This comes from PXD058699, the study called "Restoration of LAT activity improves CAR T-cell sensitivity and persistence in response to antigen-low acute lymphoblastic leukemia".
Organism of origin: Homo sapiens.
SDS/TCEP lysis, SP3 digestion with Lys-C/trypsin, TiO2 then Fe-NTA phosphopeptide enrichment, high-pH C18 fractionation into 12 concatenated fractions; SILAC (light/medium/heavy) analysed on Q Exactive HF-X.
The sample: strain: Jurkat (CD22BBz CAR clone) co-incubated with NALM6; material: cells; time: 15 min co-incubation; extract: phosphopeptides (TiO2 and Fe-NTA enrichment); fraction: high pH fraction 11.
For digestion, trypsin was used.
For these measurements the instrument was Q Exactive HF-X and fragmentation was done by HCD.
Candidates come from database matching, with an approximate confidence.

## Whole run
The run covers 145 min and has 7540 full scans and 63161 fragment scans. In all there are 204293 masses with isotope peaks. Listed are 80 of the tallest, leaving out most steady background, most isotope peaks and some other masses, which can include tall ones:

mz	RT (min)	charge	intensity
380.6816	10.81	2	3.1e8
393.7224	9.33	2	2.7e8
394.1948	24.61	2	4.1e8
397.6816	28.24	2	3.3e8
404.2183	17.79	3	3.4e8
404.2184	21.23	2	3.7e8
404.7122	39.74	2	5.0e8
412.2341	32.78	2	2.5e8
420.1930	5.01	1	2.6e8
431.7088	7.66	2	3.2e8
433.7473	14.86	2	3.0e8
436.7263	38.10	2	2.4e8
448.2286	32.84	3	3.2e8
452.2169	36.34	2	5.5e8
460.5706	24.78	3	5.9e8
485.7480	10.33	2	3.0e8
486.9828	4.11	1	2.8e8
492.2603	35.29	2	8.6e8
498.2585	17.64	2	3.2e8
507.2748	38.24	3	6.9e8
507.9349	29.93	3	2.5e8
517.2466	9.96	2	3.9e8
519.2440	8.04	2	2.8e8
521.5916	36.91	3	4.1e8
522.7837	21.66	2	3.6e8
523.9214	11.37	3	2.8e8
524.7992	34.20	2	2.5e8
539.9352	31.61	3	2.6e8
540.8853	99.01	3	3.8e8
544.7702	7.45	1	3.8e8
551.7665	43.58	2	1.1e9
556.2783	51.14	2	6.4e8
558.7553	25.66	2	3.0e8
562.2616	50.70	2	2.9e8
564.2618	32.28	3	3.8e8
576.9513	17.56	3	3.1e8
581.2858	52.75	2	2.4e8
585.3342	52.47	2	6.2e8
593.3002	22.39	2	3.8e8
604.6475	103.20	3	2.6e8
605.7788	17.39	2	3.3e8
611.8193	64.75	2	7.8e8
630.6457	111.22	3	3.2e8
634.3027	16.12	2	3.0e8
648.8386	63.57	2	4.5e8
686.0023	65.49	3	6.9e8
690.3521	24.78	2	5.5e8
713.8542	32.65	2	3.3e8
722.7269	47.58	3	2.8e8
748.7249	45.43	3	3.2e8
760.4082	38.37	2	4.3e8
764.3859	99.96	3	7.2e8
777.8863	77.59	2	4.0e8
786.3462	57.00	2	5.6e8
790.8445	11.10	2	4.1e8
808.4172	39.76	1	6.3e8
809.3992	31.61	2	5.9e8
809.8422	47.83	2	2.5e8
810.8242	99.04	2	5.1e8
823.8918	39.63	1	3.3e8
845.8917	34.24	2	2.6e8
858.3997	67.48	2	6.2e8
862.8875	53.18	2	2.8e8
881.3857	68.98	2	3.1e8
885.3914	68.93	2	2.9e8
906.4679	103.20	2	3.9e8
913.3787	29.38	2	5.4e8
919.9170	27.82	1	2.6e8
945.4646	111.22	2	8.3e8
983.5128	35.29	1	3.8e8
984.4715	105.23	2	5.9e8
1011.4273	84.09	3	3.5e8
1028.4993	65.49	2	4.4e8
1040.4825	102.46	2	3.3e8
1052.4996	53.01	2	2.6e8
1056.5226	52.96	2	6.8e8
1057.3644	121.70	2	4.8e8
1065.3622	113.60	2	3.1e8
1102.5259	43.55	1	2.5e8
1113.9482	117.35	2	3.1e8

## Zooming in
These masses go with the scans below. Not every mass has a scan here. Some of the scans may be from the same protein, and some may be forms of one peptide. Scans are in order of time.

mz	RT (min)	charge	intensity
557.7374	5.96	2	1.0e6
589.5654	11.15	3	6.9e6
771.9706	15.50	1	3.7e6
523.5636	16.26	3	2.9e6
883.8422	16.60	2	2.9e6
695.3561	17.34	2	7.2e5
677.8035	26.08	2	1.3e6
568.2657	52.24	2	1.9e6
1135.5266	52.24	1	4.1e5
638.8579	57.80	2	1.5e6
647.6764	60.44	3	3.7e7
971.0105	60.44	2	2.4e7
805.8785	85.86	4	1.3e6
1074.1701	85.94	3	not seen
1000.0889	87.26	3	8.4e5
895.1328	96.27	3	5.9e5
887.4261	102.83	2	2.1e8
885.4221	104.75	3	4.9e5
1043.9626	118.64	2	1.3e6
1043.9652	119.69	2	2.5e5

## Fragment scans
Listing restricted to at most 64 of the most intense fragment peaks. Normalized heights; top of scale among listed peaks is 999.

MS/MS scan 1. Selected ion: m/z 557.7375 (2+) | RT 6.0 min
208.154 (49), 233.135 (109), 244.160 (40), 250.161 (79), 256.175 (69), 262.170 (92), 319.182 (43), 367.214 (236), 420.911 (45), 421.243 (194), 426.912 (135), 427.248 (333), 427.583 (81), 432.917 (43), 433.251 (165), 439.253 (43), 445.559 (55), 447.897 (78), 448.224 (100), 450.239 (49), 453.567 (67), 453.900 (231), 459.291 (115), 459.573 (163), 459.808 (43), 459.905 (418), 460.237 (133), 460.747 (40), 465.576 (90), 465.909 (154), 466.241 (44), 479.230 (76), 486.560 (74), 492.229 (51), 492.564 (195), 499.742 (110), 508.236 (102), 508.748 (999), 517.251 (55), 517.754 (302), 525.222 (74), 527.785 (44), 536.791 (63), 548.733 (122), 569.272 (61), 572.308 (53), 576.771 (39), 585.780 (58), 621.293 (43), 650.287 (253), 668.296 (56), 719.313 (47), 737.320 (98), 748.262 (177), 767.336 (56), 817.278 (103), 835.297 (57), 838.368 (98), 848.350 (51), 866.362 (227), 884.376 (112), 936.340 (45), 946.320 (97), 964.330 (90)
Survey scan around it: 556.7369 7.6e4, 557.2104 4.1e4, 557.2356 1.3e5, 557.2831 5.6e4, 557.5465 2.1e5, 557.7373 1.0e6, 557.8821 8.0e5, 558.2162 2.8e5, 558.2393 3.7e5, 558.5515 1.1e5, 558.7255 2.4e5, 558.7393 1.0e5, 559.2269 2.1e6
Interpretation: SR[Label:13C(6)]S[Phospho]ESDSEK[Label:2H(4)]
Confidence: highly likely, 90%
Other possibilities: SR[Label:13C(6)]SES[Phospho]DSEK[Label:2H(4)] - less likely, 5%
These differ only in where the modification sits.
Assignments (best match): 367.21 -> y3, 569.27 -> y5, 250.16 -> b2, 748.26 -> b6, 835.30 -> b7, 964.33 -> b8, 262.17 -> y2-H2O, 767.34 -> y7-H3PO4, 233.14 -> b2-NH3, 319.18 -> b3-H3PO4, 448.22 -> b4-H3PO4, 650.29 -> b6-H3PO4, 737.32 -> b7-H3PO4, 817.28 -> b7-H2O, 866.36 -> b8-H3PO4, 946.32 -> b8-H2O, 936.34 -> a8, 508.75 -> p-H3PO4++, 548.73 -> p-H2O++

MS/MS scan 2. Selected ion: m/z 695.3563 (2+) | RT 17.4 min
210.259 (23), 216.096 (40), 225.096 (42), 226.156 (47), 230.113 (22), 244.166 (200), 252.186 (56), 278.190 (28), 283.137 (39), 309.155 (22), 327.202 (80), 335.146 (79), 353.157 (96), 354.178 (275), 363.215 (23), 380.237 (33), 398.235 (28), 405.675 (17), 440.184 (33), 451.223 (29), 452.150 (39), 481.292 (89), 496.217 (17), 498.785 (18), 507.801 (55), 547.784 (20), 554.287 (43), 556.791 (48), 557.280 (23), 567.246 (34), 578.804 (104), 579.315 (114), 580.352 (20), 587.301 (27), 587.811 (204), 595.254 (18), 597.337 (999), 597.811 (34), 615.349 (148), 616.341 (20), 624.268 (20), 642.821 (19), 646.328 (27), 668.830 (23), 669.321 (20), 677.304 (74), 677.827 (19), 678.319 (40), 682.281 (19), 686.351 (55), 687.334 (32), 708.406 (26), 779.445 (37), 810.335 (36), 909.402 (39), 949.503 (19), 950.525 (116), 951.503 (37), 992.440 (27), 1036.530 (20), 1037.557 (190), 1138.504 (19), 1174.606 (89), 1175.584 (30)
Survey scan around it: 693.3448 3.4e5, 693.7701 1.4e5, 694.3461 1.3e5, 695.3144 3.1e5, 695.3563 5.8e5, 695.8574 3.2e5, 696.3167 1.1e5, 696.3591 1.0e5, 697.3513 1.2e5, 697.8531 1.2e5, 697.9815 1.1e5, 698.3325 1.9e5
Interpretation: SQHSGNAQVTQTK[Label:2H(4)]
Confidence: almost certain, 99%
Other possibilities: -
Assignments: 252.19 -> y2, 380.24 -> y3, 481.29 -> y4, 580.35 -> y5, 708.41 -> y6, 779.45 -> y7, 950.53 -> y9, 1037.56 -> y10, 1174.61 -> y11, 587.81 -> y11++, 216.10 -> b2, 353.16 -> b3, 440.18 -> b4, 682.28 -> b7, 810.34 -> b8, 405.68 -> b8++, 909.40 -> b9, 1138.50 -> b11, 363.22 -> y3-NH3, 578.80 -> y11-H2O++, 642.82 -> y12-H2O++, 335.15 -> b3-H2O, 992.44 -> b10-H2O, 686.35 -> p-H2O++

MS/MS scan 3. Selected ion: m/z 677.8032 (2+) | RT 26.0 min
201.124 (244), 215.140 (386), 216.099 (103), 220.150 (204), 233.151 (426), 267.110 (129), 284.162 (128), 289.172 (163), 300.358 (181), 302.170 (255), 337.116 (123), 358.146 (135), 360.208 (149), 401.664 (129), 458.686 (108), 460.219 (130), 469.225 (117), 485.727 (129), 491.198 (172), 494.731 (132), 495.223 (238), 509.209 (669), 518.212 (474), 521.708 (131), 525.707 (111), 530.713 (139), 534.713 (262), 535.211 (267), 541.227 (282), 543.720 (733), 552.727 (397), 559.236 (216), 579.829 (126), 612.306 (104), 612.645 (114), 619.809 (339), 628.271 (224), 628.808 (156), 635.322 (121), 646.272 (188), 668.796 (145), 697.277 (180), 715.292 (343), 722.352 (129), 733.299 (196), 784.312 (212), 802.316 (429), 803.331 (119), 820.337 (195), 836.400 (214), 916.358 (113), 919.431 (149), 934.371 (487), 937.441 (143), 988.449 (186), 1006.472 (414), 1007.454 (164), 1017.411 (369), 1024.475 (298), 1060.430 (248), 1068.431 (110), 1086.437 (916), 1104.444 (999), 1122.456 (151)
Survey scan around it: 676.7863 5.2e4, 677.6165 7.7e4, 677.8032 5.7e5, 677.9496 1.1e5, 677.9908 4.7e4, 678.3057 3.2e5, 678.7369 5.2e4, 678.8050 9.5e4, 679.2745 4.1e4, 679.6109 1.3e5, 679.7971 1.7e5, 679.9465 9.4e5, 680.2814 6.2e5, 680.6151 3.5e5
Interpretation: R[Label:13C(6)]GS[Phospho]ATSSSNTSLT
Confidence: almost certain, 98%
Other possibilities: -
Assignments: 233.15 -> y2, 220.15 -> b2, 559.24 -> b5, 646.27 -> b6, 733.30 -> b7, 820.34 -> b8, 934.37 -> b9, 518.21 -> b10++, 1122.46 -> b11, 215.14 -> y2-H2O, 302.17 -> y3-H2O, 289.17 -> b3-H3PO4, 360.21 -> b4-H3PO4, 541.23 -> b5-H2O, 635.32 -> b7-H3PO4, 715.29 -> b7-H2O, 358.15 -> b7-H2O++, 722.35 -> b8-H3PO4, 802.32 -> b8-H2O, 401.66 -> b8-H2O++, 836.40 -> b9-H3PO4, 916.36 -> b9-H2O, 458.69 -> b9-H2O++, 937.44 -> b10-H3PO4, 1017.41 -> b10-H2O, 469.23 -> b10-H3PO4++, 509.21 -> b10-H2O++, 1024.48 -> b11-H3PO4, 1104.44 -> b11-H2O, 552.73 -> b11-H2O++, 628.81 -> p-H3PO4++, 668.80 -> p-H2O++, 201.12 -> SL internal, 216.10 -> NT internal

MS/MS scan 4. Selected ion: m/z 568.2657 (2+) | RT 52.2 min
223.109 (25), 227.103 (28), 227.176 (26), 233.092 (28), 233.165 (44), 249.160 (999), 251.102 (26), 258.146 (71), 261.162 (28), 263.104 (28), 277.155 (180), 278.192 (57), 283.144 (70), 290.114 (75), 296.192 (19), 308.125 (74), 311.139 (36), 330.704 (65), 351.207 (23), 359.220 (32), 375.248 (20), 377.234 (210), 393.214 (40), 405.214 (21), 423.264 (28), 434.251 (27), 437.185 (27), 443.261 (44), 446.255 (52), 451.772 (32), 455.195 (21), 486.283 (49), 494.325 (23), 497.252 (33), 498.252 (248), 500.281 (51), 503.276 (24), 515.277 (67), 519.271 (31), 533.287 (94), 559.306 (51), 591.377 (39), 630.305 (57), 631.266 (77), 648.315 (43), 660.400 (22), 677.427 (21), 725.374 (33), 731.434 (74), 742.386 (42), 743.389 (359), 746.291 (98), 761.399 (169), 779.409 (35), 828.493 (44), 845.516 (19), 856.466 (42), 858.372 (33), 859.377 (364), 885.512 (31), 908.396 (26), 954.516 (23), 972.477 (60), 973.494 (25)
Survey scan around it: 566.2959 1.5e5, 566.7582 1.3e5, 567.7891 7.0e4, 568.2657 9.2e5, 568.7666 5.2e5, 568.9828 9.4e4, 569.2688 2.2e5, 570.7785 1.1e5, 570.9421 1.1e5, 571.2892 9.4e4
Interpretation: YILDSS[Phospho]PEK[Label:2H(4)]
Confidence: highly likely, 90%
Other possibilities: YILDS[Phospho]SPEK[Label:2H(4)] - less likely, 10%
These differ only in where the modification sits.
Assignments (best match): 377.23 -> y3, 631.27 -> y5, 746.29 -> y6, 859.38 -> y7, 277.16 -> b2, 359.22 -> y3-H2O, 446.26 -> y4-H3PO4, 533.29 -> y5-H3PO4, 648.32 -> y6-H3PO4, 761.40 -> y7-H3PO4, 249.16 -> a2, 519.27 -> p-H3PO4++, 227.10 -> PE internal, 227.18 -> IL internal

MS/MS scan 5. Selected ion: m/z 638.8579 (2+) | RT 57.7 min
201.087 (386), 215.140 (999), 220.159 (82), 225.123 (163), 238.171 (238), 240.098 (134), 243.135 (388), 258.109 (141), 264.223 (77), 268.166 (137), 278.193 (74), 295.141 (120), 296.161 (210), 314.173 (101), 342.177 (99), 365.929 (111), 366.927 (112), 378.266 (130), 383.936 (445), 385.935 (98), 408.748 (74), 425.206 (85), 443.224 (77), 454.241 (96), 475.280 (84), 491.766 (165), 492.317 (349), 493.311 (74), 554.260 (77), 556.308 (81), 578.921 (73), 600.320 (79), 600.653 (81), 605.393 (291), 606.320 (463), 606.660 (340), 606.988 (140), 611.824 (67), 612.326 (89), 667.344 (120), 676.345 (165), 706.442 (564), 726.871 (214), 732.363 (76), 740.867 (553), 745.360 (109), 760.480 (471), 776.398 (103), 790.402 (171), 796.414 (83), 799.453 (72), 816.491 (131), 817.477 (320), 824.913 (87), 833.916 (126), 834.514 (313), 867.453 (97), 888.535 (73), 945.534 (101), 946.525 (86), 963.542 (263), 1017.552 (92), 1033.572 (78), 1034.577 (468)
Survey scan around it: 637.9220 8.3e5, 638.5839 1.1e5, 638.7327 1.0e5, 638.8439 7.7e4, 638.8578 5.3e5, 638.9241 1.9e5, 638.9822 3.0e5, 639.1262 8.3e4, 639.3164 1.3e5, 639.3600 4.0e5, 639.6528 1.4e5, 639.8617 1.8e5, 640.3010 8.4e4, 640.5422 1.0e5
Interpretation: ELAEQTLNNIK[Label:2H(4)]
Confidence: almost certain, 99%
Other possibilities: -
Assignments: 264.22 -> y2, 378.27 -> y3, 605.39 -> y5, 706.44 -> y6, 963.54 -> y8, 1034.58 -> y9, 243.14 -> b2, 314.17 -> b3, 475.28 -> y4-NH3, 816.49 -> y7-H2O, 817.48 -> y7-NH3, 408.75 -> y7-H2O++, 945.53 -> y8-H2O, 946.53 -> y8-NH3, 1017.55 -> y9-NH3, 225.12 -> b2-H2O, 296.16 -> b3-H2O, 425.21 -> b4-H2O, 215.14 -> a2, 201.09 -> AE internal, 240.10 -> EQ-H2O internal, 258.11 -> EQ internal, 342.18 -> LNN internal, 443.22 -> TLNN internal

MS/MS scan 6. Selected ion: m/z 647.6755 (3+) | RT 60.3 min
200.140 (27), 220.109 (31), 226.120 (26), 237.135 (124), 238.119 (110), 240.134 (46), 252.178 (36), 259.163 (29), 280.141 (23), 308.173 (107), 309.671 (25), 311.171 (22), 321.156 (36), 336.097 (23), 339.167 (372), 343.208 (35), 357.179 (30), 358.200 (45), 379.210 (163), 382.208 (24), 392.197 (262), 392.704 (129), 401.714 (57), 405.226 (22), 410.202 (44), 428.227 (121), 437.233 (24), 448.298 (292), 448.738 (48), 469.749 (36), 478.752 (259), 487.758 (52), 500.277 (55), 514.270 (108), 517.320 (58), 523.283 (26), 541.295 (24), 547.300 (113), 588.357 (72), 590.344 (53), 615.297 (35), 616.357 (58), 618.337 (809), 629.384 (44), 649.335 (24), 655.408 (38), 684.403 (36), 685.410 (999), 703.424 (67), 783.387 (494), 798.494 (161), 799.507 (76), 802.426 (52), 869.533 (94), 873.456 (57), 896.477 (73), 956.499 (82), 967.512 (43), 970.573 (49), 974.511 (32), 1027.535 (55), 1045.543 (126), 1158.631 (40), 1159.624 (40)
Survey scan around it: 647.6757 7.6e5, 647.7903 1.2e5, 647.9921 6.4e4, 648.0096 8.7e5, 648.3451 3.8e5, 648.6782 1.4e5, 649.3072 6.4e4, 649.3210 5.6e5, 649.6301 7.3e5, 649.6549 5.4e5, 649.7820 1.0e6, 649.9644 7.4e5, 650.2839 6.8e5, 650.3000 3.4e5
Interpretation: VHAAPAAPSATALPAS[Phospho]PVAR[Label:13C(6)]
Confidence: almost certain, 99%
Other possibilities: -
Assignments: 252.18 -> y2, 448.30 -> y4, 615.30 -> y5, 783.39 -> y7, 392.20 -> y7++, 896.48 -> y8, 448.74 -> y8++, 967.51 -> y9, 237.14 -> b2, 308.17 -> b3, 379.21 -> b4, 547.30 -> b6, 618.34 -> b7, 309.67 -> b7++, 358.20 -> b8++, 802.43 -> b9, 401.71 -> b9++, 873.46 -> b10, 437.23 -> b10++, 974.51 -> b11, 487.76 -> b11++, 1045.54 -> b12, 523.28 -> b12++, 1158.63 -> b13, 517.32 -> y5-H3PO4, 259.16 -> y5-H3PO4++, 588.36 -> y6-H3PO4, 685.41 -> y7-H3PO4, 343.21 -> y7-H3PO4++, 798.49 -> y8-H3PO4, 869.53 -> y9-H3PO4, 970.57 -> y10-H3PO4, 392.70 -> b9-H2O++, 428.23 -> b10-H2O++, 956.50 -> b11-H2O, 478.75 -> b11-H2O++, 1027.54 -> b12-H2O, 514.27 -> b12-H2O++, 590.34 -> a7, 240.13 -> AAP internal, 280.14 -> HAA internal, 311.17 -> AAPA internal, 336.10 -> PAS[Phospho] internal, 357.18 -> PSAT internal, 541.30 -> PSATAL internal, 1159.62 -> b13 13C

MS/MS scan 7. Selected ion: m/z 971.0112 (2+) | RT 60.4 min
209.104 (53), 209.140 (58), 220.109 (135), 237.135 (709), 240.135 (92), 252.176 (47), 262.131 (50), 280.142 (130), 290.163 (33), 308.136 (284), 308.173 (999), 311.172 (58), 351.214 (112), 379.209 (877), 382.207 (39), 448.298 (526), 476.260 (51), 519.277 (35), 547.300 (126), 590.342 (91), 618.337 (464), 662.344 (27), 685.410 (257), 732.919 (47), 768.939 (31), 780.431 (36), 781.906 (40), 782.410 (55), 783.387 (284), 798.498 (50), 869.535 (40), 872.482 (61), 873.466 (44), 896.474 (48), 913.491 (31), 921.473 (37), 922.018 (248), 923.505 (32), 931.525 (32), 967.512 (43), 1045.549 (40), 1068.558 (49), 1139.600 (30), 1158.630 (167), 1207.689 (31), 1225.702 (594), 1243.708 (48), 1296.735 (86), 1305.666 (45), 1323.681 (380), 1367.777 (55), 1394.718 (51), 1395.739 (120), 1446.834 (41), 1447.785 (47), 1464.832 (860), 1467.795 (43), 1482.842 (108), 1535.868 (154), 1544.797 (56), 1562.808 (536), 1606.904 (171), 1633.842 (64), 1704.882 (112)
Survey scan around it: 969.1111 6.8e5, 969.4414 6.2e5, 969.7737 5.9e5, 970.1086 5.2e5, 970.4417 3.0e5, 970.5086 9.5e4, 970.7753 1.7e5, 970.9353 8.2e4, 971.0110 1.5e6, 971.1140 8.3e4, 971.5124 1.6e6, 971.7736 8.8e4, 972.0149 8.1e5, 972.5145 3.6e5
The same neutral mass as scan 6, at another charge and at about the same time. Recurring here: that scan's b10, b12, b13, y2, y4, y7, y8 and y9.
Interpretation: VHAAPAAPSATALPAS[Phospho]PVAR[Label:13C(6)]
Confidence: almost certain, 99%
Other possibilities: -
Assignments: 252.18 -> y2, 448.30 -> y4, 783.39 -> y7, 896.47 -> y8, 967.51 -> y9, 1068.56 -> y10, 1139.60 -> y11, 1323.68 -> y13, 662.34 -> y13++, 1394.72 -> y14, 1562.81 -> y16, 781.91 -> y16++, 1633.84 -> y17, 1704.88 -> y18, 921.47 -> y19++, 237.14 -> b2, 308.17 -> b3, 379.21 -> b4, 476.26 -> b5, 547.30 -> b6, 618.34 -> b7, 873.47 -> b10, 1045.55 -> b12, 1158.63 -> b13, 685.41 -> y7-H3PO4, 798.50 -> y8-H3PO4, 869.54 -> y9-H3PO4, 1225.70 -> y13-H3PO4, 1305.67 -> y13-H2O, 1296.74 -> y14-H3PO4, 1367.78 -> y15-H3PO4, 1464.83 -> y16-H3PO4, 1544.80 -> y16-H2O, 732.92 -> y16-H3PO4++, 1535.87 -> y17-H3PO4, 1606.90 -> y18-H3PO4, 872.48 -> y19-H3PO4++, 290.16 -> b3-H2O, 1395.74 -> b16-H3PO4, 209.14 -> a2, 351.21 -> a4, 590.34 -> a7, 922.02 -> p-H3PO4++, 209.10 -> HA internal, 240.14 -> AAP internal, 280.14 -> HAA internal, 311.17 -> AAPA internal, 782.41 -> y16++ 13C

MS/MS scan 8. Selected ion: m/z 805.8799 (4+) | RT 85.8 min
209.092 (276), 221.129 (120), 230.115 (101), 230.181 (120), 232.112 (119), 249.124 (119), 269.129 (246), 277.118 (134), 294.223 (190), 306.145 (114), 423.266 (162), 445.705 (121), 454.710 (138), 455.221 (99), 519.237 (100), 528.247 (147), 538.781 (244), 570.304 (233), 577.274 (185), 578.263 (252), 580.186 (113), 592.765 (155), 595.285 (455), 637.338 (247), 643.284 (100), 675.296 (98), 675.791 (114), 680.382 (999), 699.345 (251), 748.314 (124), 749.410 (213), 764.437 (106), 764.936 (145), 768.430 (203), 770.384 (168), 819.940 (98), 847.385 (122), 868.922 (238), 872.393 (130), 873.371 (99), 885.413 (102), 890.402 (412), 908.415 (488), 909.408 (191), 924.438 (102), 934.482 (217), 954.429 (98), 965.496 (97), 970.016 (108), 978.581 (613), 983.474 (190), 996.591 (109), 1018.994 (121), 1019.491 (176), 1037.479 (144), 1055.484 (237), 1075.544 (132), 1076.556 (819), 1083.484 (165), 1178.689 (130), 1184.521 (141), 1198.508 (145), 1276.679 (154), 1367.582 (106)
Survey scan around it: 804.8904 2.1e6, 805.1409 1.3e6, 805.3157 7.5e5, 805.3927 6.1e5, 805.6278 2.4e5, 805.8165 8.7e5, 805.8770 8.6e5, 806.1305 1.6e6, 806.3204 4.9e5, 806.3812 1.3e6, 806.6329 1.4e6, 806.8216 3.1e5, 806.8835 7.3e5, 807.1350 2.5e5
Interpretation: QSHLEPDTFEATQDDMVTVPK[Label:2H(4)]S[Phospho]PPAYAR[Label:13C(6)]
Confidence: highly likely, 90%
Other possibilities: -
Assignments: 680.38 -> y6, 847.39 -> y7, 1076.56 -> y9, 538.78 -> y9++, 1276.68 -> y11, 868.92 -> y15++, 983.47 -> y17++, 1018.99 -> y18++, 595.29 -> b5, 908.42 -> b8, 454.71 -> b8++, 1055.48 -> b9, 528.25 -> b9++, 1184.52 -> b10, 592.77 -> b10++, 749.41 -> y7-H3PO4, 978.58 -> y9-H3PO4, 1178.69 -> y11-H3PO4, 819.94 -> y15-H3PO4++, 924.44 -> y16-NH3++, 934.48 -> y17-H3PO4++, 577.27 -> b5-H2O, 578.26 -> b5-NH3, 890.40 -> b8-H2O, 445.71 -> b8-H2O++, 1037.48 -> b9-H2O, 519.24 -> b9-H2O++, 221.13 -> TF-CO internal, 230.12 -> TQ internal, 230.18 -> PK[Label:2H(4)] internal, 249.12 -> TF internal, 277.12 -> FE internal, 306.15 -> AYA internal, 1019.49 -> y18++ 13C

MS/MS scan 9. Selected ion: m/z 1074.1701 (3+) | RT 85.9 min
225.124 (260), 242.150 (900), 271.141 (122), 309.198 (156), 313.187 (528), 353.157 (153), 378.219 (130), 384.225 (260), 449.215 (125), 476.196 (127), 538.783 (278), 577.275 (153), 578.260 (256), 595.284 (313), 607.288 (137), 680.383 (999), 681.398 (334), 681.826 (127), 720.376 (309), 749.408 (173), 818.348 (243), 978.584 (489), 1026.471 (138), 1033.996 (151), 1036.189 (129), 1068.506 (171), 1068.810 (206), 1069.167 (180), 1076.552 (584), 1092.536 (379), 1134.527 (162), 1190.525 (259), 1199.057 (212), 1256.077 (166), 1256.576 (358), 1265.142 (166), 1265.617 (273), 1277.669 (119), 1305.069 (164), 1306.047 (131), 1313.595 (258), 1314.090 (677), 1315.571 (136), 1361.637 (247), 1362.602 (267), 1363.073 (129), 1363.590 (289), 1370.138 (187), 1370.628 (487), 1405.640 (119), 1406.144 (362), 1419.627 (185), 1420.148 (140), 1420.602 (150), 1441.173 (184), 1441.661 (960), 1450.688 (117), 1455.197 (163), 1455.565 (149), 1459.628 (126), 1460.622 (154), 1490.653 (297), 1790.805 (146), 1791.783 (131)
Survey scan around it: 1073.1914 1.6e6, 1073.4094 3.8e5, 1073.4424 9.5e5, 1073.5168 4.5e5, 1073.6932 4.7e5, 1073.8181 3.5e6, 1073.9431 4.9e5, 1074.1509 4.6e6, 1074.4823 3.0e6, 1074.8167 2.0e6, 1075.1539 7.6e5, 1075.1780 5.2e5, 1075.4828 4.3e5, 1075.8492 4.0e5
Same neutral mass as scan 8, at another charge and at about the same time. The peaks in common include that scan's b5, y6, y9 and y9++.
Interpretation: QSHLEPDTFEATQDDMVTVPK[Label:2H(4)]S[Phospho]PPAYAR[Label:13C(6)]
Confidence: about even, 60%
Other possibilities: other - about even, 40%
Assignments: 680.38 -> y6, 1076.55 -> y9, 538.78 -> y9++, 353.16 -> b3, 595.28 -> b5, 749.41 -> y7-H3PO4, 978.58 -> y9-H3PO4, 1199.06 -> y21-NH3++, 1256.08 -> y22-H2O++, 1256.58 -> y22-NH3++, 449.22 -> b4-NH3, 577.28 -> b5-H2O, 578.26 -> b5-NH3

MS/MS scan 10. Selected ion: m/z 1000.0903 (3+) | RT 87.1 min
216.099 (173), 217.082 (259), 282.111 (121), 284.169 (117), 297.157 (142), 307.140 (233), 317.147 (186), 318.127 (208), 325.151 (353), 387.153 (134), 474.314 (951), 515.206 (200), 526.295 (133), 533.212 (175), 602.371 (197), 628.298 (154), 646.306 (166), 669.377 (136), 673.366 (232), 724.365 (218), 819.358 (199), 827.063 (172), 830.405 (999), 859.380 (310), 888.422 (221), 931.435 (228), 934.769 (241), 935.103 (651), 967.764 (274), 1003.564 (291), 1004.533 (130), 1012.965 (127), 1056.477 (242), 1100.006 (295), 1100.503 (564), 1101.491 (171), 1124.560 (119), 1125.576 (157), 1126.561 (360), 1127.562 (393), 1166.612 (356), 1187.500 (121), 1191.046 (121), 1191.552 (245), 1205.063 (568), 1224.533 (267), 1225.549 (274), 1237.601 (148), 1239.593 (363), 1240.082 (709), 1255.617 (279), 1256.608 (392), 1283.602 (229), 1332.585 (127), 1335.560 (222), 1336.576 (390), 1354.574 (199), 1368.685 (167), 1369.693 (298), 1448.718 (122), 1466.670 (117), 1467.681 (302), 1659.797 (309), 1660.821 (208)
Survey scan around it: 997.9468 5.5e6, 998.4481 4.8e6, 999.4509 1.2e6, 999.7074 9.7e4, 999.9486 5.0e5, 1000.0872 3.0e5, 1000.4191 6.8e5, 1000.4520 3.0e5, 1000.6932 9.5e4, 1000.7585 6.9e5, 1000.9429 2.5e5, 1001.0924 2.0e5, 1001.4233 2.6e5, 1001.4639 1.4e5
Interpretation: ASPS[Phospho]PS[Phospho]LSSYSDPDSGHYC[Carbamidomethyl]QLQPPVR[Label:13C(6)]
Confidence: about even, 45%
Other possibilities: AS[Phospho]PSPS[Phospho]LSSYSDPDSGHYC[Carbamidomethyl]QLQPPVR[Label:13C(6)] - less likely, 30%; ASPS[Phospho]PSLS[Phospho]SYSDPDSGHYC[Carbamidomethyl]QLQPPVR[Label:13C(6)] - less likely, 5%; AS[Phospho]PSPSLS[Phospho]SYSDPDSGHYC[Carbamidomethyl]QLQPPVR[Label:13C(6)] - less likely, 5%; other - less likely, 15%
These differ only in where the modification sits.
Assignments (best match): 474.31 -> y4, 602.37 -> y5, 1166.61 -> y9, 724.37 -> y12++, 1659.80 -> y14, 830.41 -> y14++, 931.44 -> y16++, 1012.97 -> y17++, 1056.48 -> y18++, 1100.01 -> y19++, 1191.05 -> y21-H3PO4++, 1239.59 -> y22-H3PO4++, 325.15 -> b4-H3PO4, 1100.50 -> y19++ 13C, 1191.55 -> y21-H3PO4++ 13C

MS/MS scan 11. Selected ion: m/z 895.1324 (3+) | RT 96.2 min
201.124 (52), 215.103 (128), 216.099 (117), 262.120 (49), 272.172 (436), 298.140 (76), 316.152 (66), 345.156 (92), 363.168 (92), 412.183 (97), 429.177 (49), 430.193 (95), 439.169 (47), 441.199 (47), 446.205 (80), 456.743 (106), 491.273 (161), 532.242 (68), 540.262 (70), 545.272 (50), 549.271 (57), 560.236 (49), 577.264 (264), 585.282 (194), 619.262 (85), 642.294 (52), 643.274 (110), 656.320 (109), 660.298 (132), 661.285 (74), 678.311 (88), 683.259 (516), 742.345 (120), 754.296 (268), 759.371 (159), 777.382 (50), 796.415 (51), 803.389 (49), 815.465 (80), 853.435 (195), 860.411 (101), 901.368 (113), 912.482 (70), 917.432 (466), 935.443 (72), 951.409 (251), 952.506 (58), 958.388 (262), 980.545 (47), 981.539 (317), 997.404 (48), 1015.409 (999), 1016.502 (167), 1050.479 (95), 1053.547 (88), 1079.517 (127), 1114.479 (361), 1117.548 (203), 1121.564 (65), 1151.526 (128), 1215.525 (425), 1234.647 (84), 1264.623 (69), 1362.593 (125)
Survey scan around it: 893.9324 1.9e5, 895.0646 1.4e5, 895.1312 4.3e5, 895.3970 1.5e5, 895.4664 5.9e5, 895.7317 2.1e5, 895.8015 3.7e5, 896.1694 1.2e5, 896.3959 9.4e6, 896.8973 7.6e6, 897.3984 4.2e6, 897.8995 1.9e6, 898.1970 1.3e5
Interpretation: TSNTLEK[Label:2H(4)]DLDLLASVPS[Phospho]PSSSGSR[Label:13C(6)]K[Label:2H(4)]
Confidence: about even, 55%
Other possibilities: other - about even, 45%
Assignments: 815.47 -> y8, 1079.52 -> y10, 540.26 -> y10++, 1121.56 -> b10, 1234.65 -> b11, 981.54 -> y10-H3PO4, 491.27 -> y10-H3PO4++

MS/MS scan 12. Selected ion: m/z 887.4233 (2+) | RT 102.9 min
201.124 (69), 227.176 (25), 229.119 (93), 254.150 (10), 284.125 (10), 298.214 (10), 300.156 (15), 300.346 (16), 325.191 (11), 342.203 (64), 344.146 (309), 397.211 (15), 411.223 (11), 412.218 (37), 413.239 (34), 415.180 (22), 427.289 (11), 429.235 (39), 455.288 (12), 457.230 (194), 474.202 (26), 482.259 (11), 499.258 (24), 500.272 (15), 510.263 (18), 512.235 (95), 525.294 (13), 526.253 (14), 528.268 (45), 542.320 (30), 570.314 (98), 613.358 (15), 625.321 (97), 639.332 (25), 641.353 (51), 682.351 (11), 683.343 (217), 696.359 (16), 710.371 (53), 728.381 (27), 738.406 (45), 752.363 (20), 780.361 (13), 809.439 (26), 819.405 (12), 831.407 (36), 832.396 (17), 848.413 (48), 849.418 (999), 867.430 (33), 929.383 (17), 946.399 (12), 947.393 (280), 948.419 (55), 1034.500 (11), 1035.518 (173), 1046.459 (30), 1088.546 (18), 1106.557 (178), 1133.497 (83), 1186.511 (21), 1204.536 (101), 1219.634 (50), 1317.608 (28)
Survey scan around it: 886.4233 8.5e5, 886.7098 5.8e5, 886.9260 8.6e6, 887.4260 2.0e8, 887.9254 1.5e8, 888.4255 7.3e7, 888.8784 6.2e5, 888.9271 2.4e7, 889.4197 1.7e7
Interpretation: DLDLLASVPS[Phospho]PSSSGSR[Label:13C(6)]
Confidence: almost certain, 99%
Other possibilities: -
Assignments: 325.19 -> y3, 499.26 -> y5, 683.34 -> y7, 947.39 -> y9, 474.20 -> y9++, 1046.46 -> y10, 1133.50 -> y11, 1204.54 -> y12, 1317.61 -> y13, 229.12 -> b2, 344.15 -> b3, 457.23 -> b4, 570.31 -> b5, 641.35 -> b6, 728.38 -> b7, 752.36 -> y8-H3PO4, 849.42 -> y9-H3PO4, 929.38 -> y9-H2O, 1035.52 -> y11-H3PO4, 1106.56 -> y12-H3PO4, 1186.51 -> y12-H2O, 1219.63 -> y13-H3PO4, 710.37 -> b7-H2O, 809.44 -> b8-H2O, 201.12 -> a2, 429.24 -> a4, 542.32 -> a5, 613.36 -> a6, 227.18 -> LL internal, 298.21 -> LLA internal, 342.20 -> LDL internal, 413.24 -> DLLA internal, 455.29 -> LDLL internal

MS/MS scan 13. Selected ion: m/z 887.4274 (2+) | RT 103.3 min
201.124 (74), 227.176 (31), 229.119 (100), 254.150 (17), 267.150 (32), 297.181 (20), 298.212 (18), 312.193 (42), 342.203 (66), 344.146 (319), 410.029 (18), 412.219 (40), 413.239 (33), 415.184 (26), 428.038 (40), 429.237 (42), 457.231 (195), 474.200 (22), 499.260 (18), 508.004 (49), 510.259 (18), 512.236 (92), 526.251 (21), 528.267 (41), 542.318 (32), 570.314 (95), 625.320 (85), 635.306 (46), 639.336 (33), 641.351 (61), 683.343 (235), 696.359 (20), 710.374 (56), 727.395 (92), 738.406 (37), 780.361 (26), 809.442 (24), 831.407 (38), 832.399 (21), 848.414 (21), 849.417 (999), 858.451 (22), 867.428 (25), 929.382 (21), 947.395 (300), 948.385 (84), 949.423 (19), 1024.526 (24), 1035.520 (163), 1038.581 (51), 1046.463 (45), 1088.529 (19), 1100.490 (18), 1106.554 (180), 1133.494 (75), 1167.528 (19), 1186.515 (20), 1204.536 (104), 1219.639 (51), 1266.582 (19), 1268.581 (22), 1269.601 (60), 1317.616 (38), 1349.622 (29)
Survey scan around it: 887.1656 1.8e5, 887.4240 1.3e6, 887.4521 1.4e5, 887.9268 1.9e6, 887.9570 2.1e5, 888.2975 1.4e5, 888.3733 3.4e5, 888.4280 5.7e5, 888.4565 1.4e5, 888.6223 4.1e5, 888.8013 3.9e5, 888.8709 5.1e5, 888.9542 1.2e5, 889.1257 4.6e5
Same precursor as scan 12 and at about the same time. The peaks in common include that scan's y5, y7, y9, y9++, y10, y11, y12 and y13.
Interpretation: DLDLLASVPS[Phospho]PSSSGSR[Label:13C(6)]
Confidence: almost certain, 98%
Other possibilities: -
Assignments: 499.26 -> y5, 683.34 -> y7, 947.40 -> y9, 474.20 -> y9++, 1046.46 -> y10, 1133.49 -> y11, 1204.54 -> y12, 1317.62 -> y13, 229.12 -> b2, 344.15 -> b3, 457.23 -> b4, 570.31 -> b5, 641.35 -> b6, 849.42 -> y9-H3PO4, 929.38 -> y9-H2O, 1035.52 -> y11-H3PO4, 1106.55 -> y12-H3PO4, 1186.52 -> y12-H2O, 1219.64 -> y13-H3PO4, 710.37 -> b7-H2O, 809.44 -> b8-H2O, 201.12 -> a2, 429.24 -> a4, 542.32 -> a5, 227.18 -> LL internal, 298.21 -> LLA internal, 342.20 -> LDL internal, 413.24 -> DLLA internal

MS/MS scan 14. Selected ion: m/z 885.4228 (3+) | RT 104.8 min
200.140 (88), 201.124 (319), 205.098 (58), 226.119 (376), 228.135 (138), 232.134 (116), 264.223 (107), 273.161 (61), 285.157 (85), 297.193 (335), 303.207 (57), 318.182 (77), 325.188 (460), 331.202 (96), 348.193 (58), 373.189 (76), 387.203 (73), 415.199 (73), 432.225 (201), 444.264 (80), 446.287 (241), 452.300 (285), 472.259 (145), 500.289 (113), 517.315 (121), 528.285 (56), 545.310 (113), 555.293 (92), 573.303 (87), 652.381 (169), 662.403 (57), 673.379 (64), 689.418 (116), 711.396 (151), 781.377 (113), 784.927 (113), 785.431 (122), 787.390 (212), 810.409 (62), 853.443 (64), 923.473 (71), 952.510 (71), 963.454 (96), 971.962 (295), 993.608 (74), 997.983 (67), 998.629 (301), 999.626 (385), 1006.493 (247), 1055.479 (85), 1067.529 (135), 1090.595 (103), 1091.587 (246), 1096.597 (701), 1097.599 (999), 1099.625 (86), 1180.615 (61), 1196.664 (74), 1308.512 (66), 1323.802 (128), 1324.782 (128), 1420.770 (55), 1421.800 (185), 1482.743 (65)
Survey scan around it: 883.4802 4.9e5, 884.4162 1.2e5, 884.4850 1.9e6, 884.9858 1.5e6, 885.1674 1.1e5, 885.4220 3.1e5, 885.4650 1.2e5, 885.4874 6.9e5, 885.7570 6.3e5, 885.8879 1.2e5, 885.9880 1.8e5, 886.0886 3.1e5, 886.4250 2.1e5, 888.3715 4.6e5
Interpretation: FGINIPS[Phospho]PEHSNTIDVC[Carbamidomethyl]NTVDIK[Label:2H(4)]
Confidence: almost certain, 98%
Other possibilities: -
Assignments: 264.22 -> y2, 853.44 -> y7, 952.51 -> y8, 1067.53 -> y9, 1180.62 -> y10, 1482.74 -> y13, 810.41 -> y14++, 1055.48 -> y18++, 205.10 -> b2, 318.18 -> b3, 432.23 -> b4, 545.31 -> b5, 1006.49 -> y18-H3PO4++, 415.20 -> b4-NH3, 528.29 -> b5-NH3, 517.32 -> a5

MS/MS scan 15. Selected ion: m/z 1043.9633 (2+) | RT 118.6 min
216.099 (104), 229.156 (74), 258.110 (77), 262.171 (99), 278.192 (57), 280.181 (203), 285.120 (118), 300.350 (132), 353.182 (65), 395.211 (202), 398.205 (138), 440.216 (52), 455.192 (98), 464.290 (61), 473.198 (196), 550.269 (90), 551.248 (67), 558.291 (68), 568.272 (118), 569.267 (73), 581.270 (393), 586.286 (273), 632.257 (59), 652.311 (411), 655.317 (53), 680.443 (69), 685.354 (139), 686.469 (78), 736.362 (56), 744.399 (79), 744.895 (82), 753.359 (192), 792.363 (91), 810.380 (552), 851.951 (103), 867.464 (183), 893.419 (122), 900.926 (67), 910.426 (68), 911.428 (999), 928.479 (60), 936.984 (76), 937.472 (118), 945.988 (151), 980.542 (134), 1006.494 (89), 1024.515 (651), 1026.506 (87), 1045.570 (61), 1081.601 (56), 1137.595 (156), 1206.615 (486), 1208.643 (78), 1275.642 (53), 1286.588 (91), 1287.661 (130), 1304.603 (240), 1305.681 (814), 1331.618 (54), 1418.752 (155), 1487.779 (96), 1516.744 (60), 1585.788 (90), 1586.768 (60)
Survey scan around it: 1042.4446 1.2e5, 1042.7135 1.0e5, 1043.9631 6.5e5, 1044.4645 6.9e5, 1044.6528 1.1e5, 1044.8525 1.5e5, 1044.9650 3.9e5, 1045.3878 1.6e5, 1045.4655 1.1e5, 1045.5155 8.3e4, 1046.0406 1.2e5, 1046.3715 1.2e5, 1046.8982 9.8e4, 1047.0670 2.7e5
Interpretation: STS[Phospho]QSIVS[Phospho]LLTGTAGEDEK[Label:2H(4)]
Confidence: about even, 40%
Other possibilities: STSQS[Phospho]IVS[Phospho]LLTGTAGEDEK[Label:2H(4)] - less likely, 35%; ST[Phospho]SQSIVS[Phospho]LLTGTAGEDEK[Label:2H(4)] - less likely, 10%; S[Phospho]TSQSIVS[Phospho]LLTGTAGEDEK[Label:2H(4)] - less likely, 10%
These differ only in where the modification sits.
Assignments (best match): 280.18 -> y2, 395.21 -> y3, 581.27 -> y5, 652.31 -> y6, 753.36 -> y7, 810.38 -> y8, 911.43 -> y9, 1024.52 -> y10, 1137.60 -> y11, 1304.60 -> y12, 1516.74 -> y14, 262.17 -> y2-H2O, 792.36 -> y8-H2O, 893.42 -> y9-H2O, 1006.49 -> y10-H2O, 1206.62 -> y12-H3PO4, 1286.59 -> y12-H2O, 1305.68 -> y13-H3PO4, 1586.77 -> y15-NH3, 900.93 -> y17-H3PO4++, 258.11 -> b3-H3PO4, 473.20 -> b5-H3PO4, 586.29 -> b6-H3PO4, 685.35 -> b7-H3PO4, 216.10 -> QS internal

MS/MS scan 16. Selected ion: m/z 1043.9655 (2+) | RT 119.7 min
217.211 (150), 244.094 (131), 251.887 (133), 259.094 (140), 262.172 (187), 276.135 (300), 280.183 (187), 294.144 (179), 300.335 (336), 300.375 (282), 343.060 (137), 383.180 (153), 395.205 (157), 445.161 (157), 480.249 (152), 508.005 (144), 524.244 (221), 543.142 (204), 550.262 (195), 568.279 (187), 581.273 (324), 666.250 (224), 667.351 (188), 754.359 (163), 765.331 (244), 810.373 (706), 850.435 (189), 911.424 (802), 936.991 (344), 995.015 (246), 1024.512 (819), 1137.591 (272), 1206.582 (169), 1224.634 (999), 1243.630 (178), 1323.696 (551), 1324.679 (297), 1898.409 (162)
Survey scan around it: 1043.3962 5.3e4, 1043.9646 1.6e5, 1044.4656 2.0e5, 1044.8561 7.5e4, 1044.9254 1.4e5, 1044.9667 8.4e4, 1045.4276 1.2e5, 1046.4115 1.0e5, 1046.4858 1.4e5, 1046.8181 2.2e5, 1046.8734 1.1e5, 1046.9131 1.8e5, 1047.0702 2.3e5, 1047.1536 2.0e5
Interpretation: S[Phospho]TS[Phospho]QSIVSLLTGTAGEDEK[Label:2H(4)]
Confidence: less likely, 25%
Other possibilities: STS[Phospho]QS[Phospho]IVSLLTGTAGEDEK[Label:2H(4)] - less likely, 20%; S[Phospho]TSQS[Phospho]IVSLLTGTAGEDEK[Label:2H(4)] - less likely, 20%; ST[Phospho]SQS[Phospho]IVSLLTGTAGEDEK[Label:2H(4)] - less likely, 15%; other - less likely, 20%
These differ only in where the modification sits.
Assignments (best match): 280.18 -> y2, 395.21 -> y3, 524.24 -> y4, 581.27 -> y5, 810.37 -> y8, 911.42 -> y9, 1024.51 -> y10, 1137.59 -> y11, 1224.63 -> y12, 1323.70 -> y13, 262.17 -> y2-H2O, 666.25 -> b6-H3PO4, 765.33 -> b7-H3PO4

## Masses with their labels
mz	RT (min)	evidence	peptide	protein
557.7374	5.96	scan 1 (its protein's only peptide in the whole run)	SR[Label:13C(6)]S[Phospho]ESDSEK[Label:2H(4)] (site uncertain)	MSL2 (rests on one peptide)
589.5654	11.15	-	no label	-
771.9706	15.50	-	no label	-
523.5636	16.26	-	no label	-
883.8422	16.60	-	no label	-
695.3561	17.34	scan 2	SQHSGNAQVTQTK[Label:2H(4)]	DDX1
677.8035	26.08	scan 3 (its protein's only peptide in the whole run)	R[Label:13C(6)]GS[Phospho]ATSSSNTSLT	FSD1 (rests on one peptide)
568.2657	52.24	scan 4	YILDSS[Phospho]PEK[Label:2H(4)] (site uncertain)	SH2D3C
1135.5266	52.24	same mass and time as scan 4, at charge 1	YILDSS[Phospho]PEK[Label:2H(4)] (site uncertain)	SH2D3C
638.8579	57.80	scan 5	ELAEQTLNNIK[Label:2H(4)]	DDX1
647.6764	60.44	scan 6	VHAAPAAPSATALPAS[Phospho]PVAR[Label:13C(6)]	SH2D3C
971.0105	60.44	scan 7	VHAAPAAPSATALPAS[Phospho]PVAR[Label:13C(6)]	SH2D3C
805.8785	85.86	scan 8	QSHLEPDTFEATQDDMVTVPK[Label:2H(4)]S[Phospho]PPAYAR[Label:13C(6)]	SH2D3C
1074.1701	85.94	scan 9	QSHLEPDTFEATQDDMVTVPK[Label:2H(4)]S[Phospho]PPAYAR[Label:13C(6)] (uncertain)	SH2D3C, if the peptide is right
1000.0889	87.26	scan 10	ASPS[Phospho]PS[Phospho]LSSYSDPDSGHYC[Carbamidomethyl]QLQPPVR[Label:13C(6)] (site uncertain)	SH2D3C
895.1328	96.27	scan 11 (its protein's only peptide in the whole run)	TSNTLEK[Label:2H(4)]DLDLLASVPS[Phospho]PSSSGSR[Label:13C(6)]K[Label:2H(4)] (uncertain)	SMAP2, if the peptide is right (rests on one peptide)
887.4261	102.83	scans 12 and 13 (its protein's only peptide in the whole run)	DLDLLASVPS[Phospho]PSSSGSR[Label:13C(6)]	SMAP2 (rests on one peptide)
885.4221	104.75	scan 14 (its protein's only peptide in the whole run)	FGINIPS[Phospho]PEHSNTIDVC[Carbamidomethyl]NTVDIK[Label:2H(4)]	MSL2 (rests on one peptide)
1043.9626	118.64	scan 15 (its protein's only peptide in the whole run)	STS[Phospho]QSIVS[Phospho]LLTGTAGEDEK[Label:2H(4)] (site uncertain)	USP43 (rests on one peptide)
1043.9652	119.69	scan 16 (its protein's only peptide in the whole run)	S[Phospho]TS[Phospho]QSIVSLLTGTAGEDEK[Label:2H(4)] (only a guess)	USP43, if the peptide is right (rests on one peptide)

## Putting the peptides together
- Scans 1 and 14: 2 peptides of E3 ubiquitin-protein ligase MSL2 (MSL2, Q9HCI7). These scans cover residues 205-227 and 343-351 of its 577 residues.
- Scans 2 and 5: 2 peptides of ATP-dependent RNA helicase DDX1 (DDX1, Q92499). These scans cover residues 269-281 and 297-307 of its 740 residues.
- Scans 4, 6, 7, 8 and 10: 4 peptides of SH2 domain-containing protein 3C (SH2D3C, Q8N5H7). These scans cover residues 42-69, 191-199, 425-444 and 478-503 of its 860 residues. Scan 9 may belong here too.